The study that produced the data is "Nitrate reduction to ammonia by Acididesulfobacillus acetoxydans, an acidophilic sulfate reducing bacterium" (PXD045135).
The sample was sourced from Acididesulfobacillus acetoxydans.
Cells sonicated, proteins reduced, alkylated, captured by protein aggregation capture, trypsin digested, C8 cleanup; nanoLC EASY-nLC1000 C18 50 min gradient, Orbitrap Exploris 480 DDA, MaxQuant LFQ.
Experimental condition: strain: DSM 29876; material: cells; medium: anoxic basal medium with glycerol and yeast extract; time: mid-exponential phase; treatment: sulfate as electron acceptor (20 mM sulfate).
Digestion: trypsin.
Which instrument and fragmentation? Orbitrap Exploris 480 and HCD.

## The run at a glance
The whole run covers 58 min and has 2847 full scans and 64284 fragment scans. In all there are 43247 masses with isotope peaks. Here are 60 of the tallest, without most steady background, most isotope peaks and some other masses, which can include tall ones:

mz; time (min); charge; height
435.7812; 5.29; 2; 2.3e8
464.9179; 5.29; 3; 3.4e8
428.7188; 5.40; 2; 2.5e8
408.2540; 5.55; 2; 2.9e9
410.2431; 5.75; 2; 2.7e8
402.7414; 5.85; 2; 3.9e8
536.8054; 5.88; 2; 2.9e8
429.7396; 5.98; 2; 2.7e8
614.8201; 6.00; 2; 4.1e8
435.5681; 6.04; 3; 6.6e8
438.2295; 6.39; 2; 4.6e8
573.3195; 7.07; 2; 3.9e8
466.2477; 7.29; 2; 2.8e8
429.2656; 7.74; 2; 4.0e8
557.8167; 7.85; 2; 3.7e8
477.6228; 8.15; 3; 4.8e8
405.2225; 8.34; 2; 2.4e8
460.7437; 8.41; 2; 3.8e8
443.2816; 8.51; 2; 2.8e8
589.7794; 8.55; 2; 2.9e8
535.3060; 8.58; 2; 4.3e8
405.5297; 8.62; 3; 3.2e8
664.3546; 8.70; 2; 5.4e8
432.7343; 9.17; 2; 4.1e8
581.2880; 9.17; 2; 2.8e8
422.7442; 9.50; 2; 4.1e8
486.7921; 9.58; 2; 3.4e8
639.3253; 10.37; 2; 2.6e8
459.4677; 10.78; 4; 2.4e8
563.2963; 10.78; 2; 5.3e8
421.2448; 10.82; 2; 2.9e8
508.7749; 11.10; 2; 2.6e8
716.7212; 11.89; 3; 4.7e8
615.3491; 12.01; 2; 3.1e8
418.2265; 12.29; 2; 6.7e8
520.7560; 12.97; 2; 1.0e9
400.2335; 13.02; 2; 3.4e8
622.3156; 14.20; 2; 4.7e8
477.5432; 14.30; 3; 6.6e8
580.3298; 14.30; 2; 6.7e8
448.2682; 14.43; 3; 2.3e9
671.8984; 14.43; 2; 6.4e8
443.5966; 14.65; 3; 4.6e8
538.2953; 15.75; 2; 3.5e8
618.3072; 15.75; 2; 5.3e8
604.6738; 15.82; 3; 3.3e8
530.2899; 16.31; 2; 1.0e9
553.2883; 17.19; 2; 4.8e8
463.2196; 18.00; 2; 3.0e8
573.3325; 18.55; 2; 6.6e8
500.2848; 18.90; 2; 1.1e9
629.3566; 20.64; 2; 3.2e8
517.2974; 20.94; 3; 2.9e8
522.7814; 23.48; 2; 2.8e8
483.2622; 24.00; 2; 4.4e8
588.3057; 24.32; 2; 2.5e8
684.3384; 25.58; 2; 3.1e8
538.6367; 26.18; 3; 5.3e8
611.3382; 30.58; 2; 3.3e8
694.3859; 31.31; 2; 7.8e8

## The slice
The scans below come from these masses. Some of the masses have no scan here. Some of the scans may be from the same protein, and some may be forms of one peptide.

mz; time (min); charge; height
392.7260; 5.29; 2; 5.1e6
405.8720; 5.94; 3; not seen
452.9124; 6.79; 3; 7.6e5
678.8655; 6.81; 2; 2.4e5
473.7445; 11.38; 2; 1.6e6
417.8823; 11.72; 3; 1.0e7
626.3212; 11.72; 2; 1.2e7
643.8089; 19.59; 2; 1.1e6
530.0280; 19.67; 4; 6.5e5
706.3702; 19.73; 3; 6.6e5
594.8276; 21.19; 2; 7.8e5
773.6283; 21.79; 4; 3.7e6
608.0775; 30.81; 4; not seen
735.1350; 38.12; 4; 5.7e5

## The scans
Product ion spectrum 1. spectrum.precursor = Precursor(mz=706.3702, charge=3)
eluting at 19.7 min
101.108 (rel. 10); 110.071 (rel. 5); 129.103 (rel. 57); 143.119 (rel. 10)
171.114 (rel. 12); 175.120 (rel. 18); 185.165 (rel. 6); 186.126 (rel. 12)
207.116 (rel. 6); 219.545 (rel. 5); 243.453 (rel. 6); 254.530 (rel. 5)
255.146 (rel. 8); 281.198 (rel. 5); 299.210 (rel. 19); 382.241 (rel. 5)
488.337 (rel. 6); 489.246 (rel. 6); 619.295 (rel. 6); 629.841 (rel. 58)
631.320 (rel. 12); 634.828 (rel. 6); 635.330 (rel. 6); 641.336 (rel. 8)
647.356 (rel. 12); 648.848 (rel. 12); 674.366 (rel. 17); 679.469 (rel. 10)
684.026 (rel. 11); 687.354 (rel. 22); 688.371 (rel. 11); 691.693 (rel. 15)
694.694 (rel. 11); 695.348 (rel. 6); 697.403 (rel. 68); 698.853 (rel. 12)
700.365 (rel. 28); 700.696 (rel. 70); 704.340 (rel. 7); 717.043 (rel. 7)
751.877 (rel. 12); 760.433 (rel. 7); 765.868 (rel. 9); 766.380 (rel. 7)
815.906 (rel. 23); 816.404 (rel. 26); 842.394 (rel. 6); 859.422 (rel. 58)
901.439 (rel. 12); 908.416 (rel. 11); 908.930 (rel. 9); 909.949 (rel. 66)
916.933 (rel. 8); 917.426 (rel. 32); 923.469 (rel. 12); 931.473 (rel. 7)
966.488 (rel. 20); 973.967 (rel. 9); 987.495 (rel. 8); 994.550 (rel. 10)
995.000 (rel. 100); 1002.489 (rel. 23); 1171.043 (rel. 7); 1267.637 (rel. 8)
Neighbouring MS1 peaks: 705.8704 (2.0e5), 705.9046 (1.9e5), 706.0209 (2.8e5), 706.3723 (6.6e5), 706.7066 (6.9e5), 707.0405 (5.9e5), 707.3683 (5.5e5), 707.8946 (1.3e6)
Putative peptide: KGITSQEDLMNRINTGSPR [99%]
From: Uncharacterized protein (DEACI_1135, A0A8S0WF03)
Labelled peaks:
101.108  a(1)
143.119  int(GI-28)
171.114  int(GI)
175.120  y(1)
186.126  b(2)
255.146  y(2)-17
281.198  b(3)-18
299.210  b(3)
629.841  y(11)^2
631.320  y(6)
687.354  b(12)^2
700.365  prec-18^3
700.696  prec-17^3
751.877  y(13)^2
815.906  y(14)^2
816.404  y(14)^2 iso1
842.394  b(8)-17
859.422  b(8)
901.439  y(16)-17^2
909.949  y(16)^2
923.469  b(17)^2
966.488  y(17)^2
995.000  y(18)^2

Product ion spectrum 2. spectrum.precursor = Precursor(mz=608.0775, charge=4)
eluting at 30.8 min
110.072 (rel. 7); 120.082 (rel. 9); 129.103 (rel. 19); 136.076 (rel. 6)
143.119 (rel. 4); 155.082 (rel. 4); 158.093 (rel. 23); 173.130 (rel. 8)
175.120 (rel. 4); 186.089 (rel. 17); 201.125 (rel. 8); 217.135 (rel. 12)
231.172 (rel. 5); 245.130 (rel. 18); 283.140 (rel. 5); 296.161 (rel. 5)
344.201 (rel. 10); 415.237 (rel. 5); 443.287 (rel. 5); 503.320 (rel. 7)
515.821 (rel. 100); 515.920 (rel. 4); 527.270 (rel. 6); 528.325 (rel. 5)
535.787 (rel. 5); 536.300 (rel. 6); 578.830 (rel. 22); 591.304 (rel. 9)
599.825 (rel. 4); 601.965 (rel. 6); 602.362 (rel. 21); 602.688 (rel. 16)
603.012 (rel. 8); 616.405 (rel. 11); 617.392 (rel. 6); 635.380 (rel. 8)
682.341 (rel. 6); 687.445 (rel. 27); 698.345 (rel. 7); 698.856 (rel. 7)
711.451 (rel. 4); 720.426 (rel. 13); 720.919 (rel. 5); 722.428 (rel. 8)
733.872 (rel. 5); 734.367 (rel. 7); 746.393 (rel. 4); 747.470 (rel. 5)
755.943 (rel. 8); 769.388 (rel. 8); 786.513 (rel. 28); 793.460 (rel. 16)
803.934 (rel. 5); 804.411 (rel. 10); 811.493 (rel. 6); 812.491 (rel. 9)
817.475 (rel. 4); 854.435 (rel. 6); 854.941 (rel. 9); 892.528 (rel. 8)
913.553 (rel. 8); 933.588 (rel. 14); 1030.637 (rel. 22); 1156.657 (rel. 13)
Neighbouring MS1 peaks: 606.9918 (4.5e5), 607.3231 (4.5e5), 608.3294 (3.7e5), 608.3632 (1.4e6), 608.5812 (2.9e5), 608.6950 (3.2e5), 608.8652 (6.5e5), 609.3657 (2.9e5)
Putative peptide: KAEGNPKDAAAQVDAAVASFVNKK [90%]
From: Tetratricopeptide repeat (DEACI_0240, A0A8S0WKU4)
Labelled peaks:
120.082  imm. F
129.103  y(1)-18
527.270  b(11)^2
591.304  b(12)^2
635.380  y(5)
698.345  b(14)^2
722.428  y(6)
733.872  b(15)^2
769.388  b(16)^2
793.460  y(7)
854.435  b(18)^2
854.941  b(18)^2 iso1
892.528  y(8)
Probable second peptide in the scan: NAPFVALKGSLV (2+), giving b(2) 186.089, y(2) 231.172, b(3) 283.140, y(5) 503.320, y(6) 616.405, y(7) 687.445, y(8) 786.513, y(10) 1030.637

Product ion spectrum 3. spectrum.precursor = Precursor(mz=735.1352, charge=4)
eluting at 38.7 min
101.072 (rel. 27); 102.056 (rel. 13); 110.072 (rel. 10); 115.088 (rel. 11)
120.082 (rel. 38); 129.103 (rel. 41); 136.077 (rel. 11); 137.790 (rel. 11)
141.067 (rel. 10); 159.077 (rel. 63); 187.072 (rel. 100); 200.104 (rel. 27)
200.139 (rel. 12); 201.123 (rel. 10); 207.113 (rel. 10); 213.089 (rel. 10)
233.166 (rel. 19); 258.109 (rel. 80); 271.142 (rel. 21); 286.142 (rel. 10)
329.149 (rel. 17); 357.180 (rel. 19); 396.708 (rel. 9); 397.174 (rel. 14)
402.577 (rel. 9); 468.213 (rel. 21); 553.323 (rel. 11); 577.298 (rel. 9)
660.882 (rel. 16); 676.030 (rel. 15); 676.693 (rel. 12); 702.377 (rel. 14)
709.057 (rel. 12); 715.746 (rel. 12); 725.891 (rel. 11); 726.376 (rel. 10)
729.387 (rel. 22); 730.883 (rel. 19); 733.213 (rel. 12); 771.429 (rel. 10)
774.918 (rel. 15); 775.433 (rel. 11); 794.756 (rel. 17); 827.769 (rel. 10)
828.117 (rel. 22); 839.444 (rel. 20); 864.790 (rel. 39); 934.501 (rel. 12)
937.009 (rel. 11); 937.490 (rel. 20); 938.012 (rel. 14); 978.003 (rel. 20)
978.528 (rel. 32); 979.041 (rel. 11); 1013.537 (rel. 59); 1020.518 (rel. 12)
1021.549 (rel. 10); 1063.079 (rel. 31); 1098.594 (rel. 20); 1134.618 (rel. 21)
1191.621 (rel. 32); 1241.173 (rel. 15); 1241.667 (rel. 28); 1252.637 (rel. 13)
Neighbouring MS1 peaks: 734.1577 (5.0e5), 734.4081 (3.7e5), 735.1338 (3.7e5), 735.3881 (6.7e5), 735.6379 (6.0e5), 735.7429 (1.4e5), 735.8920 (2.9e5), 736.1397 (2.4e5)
Putative peptide: DAAAQVDAAVASFVNKKYTDAVTYYKK [90%]
From: Tetratricopeptide repeat (DEACI_0240, A0A8S0WKU4)
Labelled peaks:
101.072  imm. Q
120.082  imm. F
129.103  y(1)-18
136.077  imm. Y
159.077  a(2)
187.072  b(2)
200.104  int(AQ)
201.123  int(VT)
258.109  b(3)
271.142  int(AAQ)
286.142  int(VDA)
329.149  b(4)
357.180  int(VDAA)
676.030  y(17)^3
702.377  y(5)
709.057  y(18)^3
730.883  prec-17^4
794.756  y(21)^3
827.769  y(22)^3
934.501  y(15)^2
978.003  y(16)^2
1013.537  y(17)^2
1063.079  y(18)^2
1098.594  y(19)^2
1191.621  y(21)^2
1241.173  y(22)^2
1241.667  y(22)^2 iso1

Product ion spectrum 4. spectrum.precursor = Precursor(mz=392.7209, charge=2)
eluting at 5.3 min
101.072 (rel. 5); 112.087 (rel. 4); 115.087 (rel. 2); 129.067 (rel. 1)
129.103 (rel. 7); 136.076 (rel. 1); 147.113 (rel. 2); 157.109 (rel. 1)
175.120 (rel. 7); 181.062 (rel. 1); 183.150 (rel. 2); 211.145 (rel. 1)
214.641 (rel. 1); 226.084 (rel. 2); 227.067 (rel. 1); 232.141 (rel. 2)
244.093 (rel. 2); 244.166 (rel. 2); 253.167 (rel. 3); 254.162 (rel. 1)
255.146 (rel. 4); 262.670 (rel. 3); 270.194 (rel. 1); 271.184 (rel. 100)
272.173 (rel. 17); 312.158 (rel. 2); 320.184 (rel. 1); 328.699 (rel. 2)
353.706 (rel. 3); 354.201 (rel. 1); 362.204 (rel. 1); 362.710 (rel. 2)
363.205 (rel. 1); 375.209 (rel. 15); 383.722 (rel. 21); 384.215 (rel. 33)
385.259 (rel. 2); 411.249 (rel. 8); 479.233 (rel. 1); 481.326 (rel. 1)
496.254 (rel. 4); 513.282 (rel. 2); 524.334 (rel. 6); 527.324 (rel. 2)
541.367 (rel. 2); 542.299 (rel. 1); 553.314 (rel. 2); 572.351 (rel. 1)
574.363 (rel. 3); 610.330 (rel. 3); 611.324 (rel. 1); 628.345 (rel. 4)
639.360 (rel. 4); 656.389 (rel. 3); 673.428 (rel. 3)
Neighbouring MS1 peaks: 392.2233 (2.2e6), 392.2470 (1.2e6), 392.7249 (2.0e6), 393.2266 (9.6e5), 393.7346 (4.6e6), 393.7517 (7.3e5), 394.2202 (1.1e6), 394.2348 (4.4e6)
Putative peptide: none found

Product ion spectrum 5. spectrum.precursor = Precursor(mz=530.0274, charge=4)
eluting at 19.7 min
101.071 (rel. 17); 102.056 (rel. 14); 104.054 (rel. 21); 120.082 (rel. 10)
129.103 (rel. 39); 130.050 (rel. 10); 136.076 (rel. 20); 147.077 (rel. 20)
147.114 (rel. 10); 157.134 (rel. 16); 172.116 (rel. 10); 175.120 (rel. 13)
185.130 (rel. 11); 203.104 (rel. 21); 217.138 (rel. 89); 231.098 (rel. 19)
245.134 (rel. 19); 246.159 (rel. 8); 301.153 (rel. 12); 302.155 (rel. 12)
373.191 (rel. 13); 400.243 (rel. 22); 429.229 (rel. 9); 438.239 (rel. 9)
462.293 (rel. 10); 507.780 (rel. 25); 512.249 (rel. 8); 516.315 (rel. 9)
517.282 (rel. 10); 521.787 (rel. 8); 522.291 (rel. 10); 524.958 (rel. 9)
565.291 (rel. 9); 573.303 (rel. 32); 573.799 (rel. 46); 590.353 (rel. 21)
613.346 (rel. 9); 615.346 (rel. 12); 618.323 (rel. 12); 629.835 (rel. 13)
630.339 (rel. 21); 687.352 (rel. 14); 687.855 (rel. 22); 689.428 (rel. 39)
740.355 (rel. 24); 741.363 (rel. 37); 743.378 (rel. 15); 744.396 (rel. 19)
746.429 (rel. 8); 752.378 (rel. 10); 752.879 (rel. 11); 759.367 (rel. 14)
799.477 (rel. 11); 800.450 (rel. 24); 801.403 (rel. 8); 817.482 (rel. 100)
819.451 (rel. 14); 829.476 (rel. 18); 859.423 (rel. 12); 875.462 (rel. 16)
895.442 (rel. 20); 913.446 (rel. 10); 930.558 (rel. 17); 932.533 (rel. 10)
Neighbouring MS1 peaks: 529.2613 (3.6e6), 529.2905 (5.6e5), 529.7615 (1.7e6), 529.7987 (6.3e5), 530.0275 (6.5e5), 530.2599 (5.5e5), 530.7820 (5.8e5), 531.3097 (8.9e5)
Same neutral mass as scan 1, in a different charge state and at about the same time. Recurring here: scan 1's b(8), b(12)^2 and y(1).
Putative peptide: KGITSQEDLMNRINTGSPR [90%]
From: Uncharacterized protein (DEACI_1135, A0A8S0WF03)
Labelled peaks:
101.071  imm. Q
102.056  imm. E
104.054  imm. M
175.120  y(1)
507.780  y(9)^2
517.282  y(5)
573.303  y(10)^2
615.346  b(6)
687.352  b(12)^2
687.855  b(12)^2 iso1
744.396  b(7)
859.423  b(8)

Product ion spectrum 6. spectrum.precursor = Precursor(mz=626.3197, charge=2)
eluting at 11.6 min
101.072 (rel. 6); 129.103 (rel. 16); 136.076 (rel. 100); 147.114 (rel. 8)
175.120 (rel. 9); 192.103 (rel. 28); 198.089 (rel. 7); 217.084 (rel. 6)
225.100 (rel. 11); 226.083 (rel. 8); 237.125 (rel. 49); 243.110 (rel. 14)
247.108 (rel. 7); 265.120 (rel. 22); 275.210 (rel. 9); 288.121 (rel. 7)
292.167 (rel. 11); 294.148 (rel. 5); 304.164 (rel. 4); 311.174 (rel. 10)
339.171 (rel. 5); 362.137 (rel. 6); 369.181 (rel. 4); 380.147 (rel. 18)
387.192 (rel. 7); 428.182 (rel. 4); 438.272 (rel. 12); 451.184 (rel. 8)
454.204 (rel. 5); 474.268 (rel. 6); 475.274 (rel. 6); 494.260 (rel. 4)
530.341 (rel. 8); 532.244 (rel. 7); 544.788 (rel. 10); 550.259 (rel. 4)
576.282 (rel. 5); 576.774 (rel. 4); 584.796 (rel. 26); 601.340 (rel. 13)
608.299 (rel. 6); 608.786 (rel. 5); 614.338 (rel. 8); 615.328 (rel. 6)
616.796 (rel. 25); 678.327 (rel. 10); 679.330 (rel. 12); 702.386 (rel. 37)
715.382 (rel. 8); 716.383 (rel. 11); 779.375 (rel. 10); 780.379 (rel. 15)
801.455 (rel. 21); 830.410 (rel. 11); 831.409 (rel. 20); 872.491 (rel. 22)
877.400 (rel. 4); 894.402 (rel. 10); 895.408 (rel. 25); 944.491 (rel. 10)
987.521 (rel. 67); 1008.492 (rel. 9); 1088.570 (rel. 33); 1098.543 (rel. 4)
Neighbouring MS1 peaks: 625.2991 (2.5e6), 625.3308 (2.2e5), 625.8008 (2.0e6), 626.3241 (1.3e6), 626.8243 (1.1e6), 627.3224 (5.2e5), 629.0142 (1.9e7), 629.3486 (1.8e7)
Putative peptide: YTDAVTYYKK [99%]
From: Tetratricopeptide repeat (DEACI_0240, A0A8S0WKU4)
Labelled peaks:
129.103  y(1)-18
136.076  imm. Y
147.114  y(1)
217.084  int(TD)
237.125  a(2)
247.108  b(2)-18
265.120  b(2)
275.210  y(2)
288.121  int(TDA)
292.167  int(YK)
362.137  b(3)-18
380.147  b(3)
387.192  int(TDAV)
428.182  int(TYY)
438.272  y(3)
451.184  b(4)
494.260  y(8)^2
532.244  b(5)-18
544.788  y(9)^2
550.259  b(5)
601.340  y(4)
702.386  y(5)
801.455  y(6)
872.491  y(7)
987.521  y(8)
1088.570  y(9)

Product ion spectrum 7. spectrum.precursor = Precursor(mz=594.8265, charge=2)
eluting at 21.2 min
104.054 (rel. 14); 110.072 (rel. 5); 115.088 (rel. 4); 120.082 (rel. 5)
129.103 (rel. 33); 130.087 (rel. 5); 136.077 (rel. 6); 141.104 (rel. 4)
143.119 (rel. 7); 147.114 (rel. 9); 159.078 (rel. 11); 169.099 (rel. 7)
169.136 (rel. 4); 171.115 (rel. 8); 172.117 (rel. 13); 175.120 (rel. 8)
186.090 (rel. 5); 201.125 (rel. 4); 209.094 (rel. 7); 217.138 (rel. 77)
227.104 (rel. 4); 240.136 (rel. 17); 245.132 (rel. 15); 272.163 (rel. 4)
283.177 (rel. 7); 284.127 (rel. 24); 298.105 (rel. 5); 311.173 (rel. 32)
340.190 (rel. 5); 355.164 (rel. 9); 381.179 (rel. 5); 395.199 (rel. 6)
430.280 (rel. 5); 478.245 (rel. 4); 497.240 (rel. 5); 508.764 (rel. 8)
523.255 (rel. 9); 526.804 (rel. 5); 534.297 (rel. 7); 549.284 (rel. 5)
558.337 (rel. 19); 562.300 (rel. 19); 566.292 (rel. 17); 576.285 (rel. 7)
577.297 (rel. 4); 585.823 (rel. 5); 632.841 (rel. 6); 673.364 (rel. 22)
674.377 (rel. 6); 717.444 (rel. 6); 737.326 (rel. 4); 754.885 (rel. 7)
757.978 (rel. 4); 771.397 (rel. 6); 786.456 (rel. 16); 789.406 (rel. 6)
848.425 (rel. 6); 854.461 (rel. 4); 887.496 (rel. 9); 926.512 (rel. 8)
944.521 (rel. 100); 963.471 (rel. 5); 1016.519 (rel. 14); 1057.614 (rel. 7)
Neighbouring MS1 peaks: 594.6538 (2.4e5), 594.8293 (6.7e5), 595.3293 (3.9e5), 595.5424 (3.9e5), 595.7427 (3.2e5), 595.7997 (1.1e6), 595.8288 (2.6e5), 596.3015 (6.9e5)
Putative peptide: MIGTLDQGVVR [99%]
From: cysteine desulfurase (DEACI_1458, A0A8S0XX66)
Labelled peaks:
104.054  imm. M
143.119  int(IG-28)
159.078  int(GT)
171.115  int(IG)
175.120  y(1)
186.090  int(QG)
217.138  a(2)
245.132  b(2)
272.163  int(IGT)
430.280  y(4)
558.337  y(5)
585.823  prec-18^2
673.364  y(6)
786.456  y(7)
887.496  y(8)
926.512  y(9)-18
944.521  y(9)
1057.614  y(10)

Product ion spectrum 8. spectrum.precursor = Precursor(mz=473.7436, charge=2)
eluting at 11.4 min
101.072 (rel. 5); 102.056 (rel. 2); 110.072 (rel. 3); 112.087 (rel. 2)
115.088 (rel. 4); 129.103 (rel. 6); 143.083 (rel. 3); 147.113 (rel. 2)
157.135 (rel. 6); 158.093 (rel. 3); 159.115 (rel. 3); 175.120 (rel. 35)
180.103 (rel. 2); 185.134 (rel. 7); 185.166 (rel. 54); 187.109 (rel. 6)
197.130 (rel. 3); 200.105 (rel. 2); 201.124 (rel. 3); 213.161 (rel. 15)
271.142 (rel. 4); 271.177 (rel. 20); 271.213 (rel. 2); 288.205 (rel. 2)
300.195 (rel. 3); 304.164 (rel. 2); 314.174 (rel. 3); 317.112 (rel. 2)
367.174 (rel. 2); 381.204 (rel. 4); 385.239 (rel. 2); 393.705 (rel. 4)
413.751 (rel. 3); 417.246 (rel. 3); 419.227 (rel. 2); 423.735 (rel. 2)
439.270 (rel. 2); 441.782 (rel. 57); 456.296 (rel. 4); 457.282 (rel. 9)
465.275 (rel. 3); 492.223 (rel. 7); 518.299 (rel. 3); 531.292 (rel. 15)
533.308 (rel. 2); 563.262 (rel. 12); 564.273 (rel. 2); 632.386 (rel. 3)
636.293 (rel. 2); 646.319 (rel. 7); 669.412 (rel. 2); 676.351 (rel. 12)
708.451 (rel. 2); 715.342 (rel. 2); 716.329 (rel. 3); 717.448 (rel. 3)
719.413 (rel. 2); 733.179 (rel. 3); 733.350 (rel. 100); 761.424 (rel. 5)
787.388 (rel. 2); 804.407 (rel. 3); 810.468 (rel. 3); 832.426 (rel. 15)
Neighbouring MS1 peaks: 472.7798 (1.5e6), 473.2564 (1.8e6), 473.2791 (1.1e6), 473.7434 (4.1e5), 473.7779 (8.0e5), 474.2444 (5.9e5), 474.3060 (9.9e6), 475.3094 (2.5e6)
Putative peptide: AAQLAGMER [99%]
From: ParB-like nuclease domain protein (DEACI_0442, A0A8S0VVM7)
Labelled peaks:
101.072  imm. Q
102.056  imm. E
112.087  imm. R-17
115.088  a(2)
143.083  b(2)
158.093  y(1)-17
175.120  y(1)
271.142  b(3)
304.164  y(2)
393.705  y(7)-18^2
492.223  y(4)
563.262  y(5)
676.351  y(6)
787.388  y(7)-17
804.407  y(7)

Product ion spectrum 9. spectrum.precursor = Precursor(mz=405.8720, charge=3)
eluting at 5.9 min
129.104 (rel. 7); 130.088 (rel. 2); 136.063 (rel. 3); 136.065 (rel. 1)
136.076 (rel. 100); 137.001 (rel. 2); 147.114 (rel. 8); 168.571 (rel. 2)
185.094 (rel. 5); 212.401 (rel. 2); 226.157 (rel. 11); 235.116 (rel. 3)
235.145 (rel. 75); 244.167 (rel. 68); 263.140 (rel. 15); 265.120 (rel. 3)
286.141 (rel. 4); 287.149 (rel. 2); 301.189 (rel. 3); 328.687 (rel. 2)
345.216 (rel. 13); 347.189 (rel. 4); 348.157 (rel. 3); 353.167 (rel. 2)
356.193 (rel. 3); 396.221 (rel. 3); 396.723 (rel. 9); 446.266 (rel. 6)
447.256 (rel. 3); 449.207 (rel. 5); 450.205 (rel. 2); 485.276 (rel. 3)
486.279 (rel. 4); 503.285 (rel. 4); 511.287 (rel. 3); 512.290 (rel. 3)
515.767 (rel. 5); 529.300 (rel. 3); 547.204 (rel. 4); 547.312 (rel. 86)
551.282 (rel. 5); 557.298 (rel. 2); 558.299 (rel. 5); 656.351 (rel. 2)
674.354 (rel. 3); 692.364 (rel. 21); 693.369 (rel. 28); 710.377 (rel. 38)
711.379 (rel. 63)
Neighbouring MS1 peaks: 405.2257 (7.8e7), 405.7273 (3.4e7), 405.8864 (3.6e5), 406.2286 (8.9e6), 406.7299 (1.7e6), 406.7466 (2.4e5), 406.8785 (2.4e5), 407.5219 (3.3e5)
Putative peptide: none found

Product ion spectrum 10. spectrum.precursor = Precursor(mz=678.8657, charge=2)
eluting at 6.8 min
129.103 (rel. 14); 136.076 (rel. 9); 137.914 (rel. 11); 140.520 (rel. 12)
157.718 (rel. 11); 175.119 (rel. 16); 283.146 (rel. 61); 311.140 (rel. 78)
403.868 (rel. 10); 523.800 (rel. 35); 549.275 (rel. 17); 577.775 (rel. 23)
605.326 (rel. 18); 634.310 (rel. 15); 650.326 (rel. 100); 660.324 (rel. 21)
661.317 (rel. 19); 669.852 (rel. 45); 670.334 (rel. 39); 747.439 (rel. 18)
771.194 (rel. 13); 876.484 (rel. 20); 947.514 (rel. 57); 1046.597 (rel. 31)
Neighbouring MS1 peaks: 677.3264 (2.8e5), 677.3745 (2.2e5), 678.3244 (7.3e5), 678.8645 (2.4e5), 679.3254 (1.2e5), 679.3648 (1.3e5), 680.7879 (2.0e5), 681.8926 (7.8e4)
Putative peptide: FYVAEGKKSEAK [90%]
From: Tetratricopeptide repeat (DEACI_0240, A0A8S0WKU4)
Labelled peaks:
129.103  y(1)-18
136.076  imm. Y
283.146  a(2)
311.140  b(2)
523.800  y(10)^2
605.326  y(11)^2
669.852  prec-18^2
747.439  y(7)
876.484  y(8)
947.514  y(9)
1046.597  y(10)

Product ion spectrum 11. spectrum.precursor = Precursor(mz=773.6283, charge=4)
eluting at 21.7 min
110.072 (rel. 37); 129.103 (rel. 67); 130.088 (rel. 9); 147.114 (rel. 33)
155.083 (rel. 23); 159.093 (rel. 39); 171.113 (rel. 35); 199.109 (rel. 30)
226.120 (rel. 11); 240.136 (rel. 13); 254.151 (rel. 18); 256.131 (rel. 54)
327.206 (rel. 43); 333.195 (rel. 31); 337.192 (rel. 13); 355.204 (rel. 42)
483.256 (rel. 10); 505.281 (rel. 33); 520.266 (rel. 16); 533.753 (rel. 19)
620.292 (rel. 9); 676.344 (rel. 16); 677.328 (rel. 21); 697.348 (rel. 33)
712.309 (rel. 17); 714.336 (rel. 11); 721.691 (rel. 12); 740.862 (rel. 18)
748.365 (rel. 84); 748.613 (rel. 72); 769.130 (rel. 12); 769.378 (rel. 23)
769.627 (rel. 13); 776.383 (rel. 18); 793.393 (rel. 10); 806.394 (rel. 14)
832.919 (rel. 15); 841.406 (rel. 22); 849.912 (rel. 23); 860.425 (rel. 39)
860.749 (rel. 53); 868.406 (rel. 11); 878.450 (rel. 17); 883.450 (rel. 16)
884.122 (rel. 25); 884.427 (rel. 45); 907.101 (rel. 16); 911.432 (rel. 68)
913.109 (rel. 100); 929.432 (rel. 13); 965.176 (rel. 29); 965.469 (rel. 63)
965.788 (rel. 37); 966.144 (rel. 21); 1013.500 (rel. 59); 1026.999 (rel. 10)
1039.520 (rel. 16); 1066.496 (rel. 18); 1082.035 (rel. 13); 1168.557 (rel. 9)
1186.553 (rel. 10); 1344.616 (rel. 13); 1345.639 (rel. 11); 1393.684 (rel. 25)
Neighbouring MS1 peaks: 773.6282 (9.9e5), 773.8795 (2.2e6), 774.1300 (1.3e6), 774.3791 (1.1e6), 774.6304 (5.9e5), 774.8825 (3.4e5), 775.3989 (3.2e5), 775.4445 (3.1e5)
Putative peptide: TPGVSAGGSSQHPYTIASPGAEKYAGDTAWK [99%]
From: Tetratricopeptide repeat (DEACI_0240, A0A8S0WKU4)
Labelled peaks:
110.072  imm. H
129.103  y(1)-18
130.088  y(1)-17
147.114  y(1)
155.083  int(PG)
159.093  imm. W
171.113  a(2)
199.109  b(2)
226.120  int(PGA)
254.151  int(PGV)
256.131  b(3)
327.206  a(4)
333.195  y(2)
337.192  b(4)-18
355.204  b(4)
483.256  int(PGAEK)
505.281  y(4)
520.266  y(9)^2
533.753  b(12)^2
677.328  y(6)
697.348  y(13)^2
714.336  b(9)
721.691  y(20)^3
740.862  y(14)^2
748.365  y(7)
769.130  prec-18^4
769.378  prec-17^4
769.627  prec-17^4 iso1
776.383  y(15)^2
793.393  y(22)^3
806.394  b(17)^2
832.919  y(16)^2
841.406  y(24)^3
849.912  b(18)^2
860.425  y(25)^3
883.450  y(17)^2
911.432  y(8)
913.109  y(27)^3
929.432  b(11)
1013.500  y(19)^2
1026.999  b(22)^2
1039.520  y(9)
1066.496  b(12)
1082.035  y(20)^2
1168.557  y(10)
1344.616  b(28)^2
1393.684  y(13)

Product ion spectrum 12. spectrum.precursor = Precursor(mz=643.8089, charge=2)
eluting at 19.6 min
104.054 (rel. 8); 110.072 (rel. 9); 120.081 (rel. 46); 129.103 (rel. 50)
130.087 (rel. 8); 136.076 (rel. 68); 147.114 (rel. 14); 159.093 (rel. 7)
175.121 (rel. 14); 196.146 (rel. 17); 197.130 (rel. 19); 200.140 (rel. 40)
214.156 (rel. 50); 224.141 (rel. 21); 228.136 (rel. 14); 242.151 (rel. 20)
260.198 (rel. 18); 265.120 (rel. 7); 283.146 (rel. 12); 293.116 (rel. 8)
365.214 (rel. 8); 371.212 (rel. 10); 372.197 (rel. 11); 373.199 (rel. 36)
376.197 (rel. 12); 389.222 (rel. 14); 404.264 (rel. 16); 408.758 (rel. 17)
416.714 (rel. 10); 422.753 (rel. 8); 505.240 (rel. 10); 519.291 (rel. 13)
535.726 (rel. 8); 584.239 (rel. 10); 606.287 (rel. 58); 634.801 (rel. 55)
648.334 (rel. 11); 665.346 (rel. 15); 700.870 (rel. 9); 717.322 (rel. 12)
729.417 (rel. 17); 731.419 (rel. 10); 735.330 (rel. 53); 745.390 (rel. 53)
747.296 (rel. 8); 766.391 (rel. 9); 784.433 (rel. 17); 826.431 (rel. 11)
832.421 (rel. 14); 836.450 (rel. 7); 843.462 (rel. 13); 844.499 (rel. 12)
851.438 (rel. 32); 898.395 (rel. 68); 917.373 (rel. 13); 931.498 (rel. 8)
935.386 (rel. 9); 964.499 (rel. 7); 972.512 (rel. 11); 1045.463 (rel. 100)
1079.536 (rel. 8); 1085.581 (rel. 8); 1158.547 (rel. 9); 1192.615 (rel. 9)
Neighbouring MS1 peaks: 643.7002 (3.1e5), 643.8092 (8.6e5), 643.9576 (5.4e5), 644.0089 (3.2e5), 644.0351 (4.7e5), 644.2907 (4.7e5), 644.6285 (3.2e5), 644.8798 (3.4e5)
Putative peptide: QLFYETESNR [99%]
From: Nucleotidyltransferase family protein (DEACI_1274, A0A8S0WWZ5)
Labelled peaks:
120.081  imm. F
136.076  imm. Y
175.121  y(1)
214.156  a(2)
224.141  b(2)-18
242.151  b(2)
265.120  int(YE-28)
293.116  int(YE)
371.212  b(3)-18
372.197  b(3)-17
376.197  y(3)
389.222  b(3)
505.240  y(4)
606.287  y(5)
634.801  prec-18^2
717.322  y(6)-18
735.330  y(6)
898.395  y(7)
1045.463  y(8)
1158.547  y(9)
Probable second peptide in the scan: MEWHYTSYSPEDTRK (3+), giving y(1) 147.114, y(3) 404.264, y(4) 519.291, y(5) 648.334, y(6) 745.390, b(5) 747.296, y(7) 832.421

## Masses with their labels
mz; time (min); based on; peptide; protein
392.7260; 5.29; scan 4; not assigned; -
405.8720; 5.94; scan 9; not assigned; -
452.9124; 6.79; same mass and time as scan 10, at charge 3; FYVAEGKKSEAK; Tetratricopeptide repeat (A0A8S0WKU4)
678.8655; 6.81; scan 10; FYVAEGKKSEAK; Tetratricopeptide repeat (A0A8S0WKU4)
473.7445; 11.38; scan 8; AAQLAGMER; ParB-like nuclease domain protein (A0A8S0VVM7)
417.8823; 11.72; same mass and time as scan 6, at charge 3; YTDAVTYYKK; Tetratricopeptide repeat (A0A8S0WKU4)
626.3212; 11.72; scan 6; YTDAVTYYKK; Tetratricopeptide repeat (A0A8S0WKU4)
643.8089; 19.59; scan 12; QLFYETESNR; Nucleotidyltransferase family protein (A0A8S0WWZ5)
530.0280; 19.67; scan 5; KGITSQEDLMNRINTGSPR; Uncharacterized protein (A0A8S0WF03)
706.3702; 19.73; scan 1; KGITSQEDLMNRINTGSPR; Uncharacterized protein (A0A8S0WF03)
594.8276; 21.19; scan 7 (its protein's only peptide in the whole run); MIGTLDQGVVR; cysteine desulfurase (A0A8S0XX66) (rests on one peptide)
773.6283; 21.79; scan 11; TPGVSAGGSSQHPYTIASPGAEKYAGDTAWK; Tetratricopeptide repeat (A0A8S0WKU4)
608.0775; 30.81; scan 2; KAEGNPKDAAAQVDAAVASFVNKK; Tetratricopeptide repeat (A0A8S0WKU4)
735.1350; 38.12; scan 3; DAAAQVDAAVASFVNKKYTDAVTYYKK; Tetratricopeptide repeat (A0A8S0WKU4)

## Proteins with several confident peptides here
- Scans 2, 3, 6, 10 and 11: 5 peptides of Tetratricopeptide repeat (DEACI_0240, A0A8S0WKU4). These scans cover residues 38-68, 73-106 and 159-170 of its 198 residues.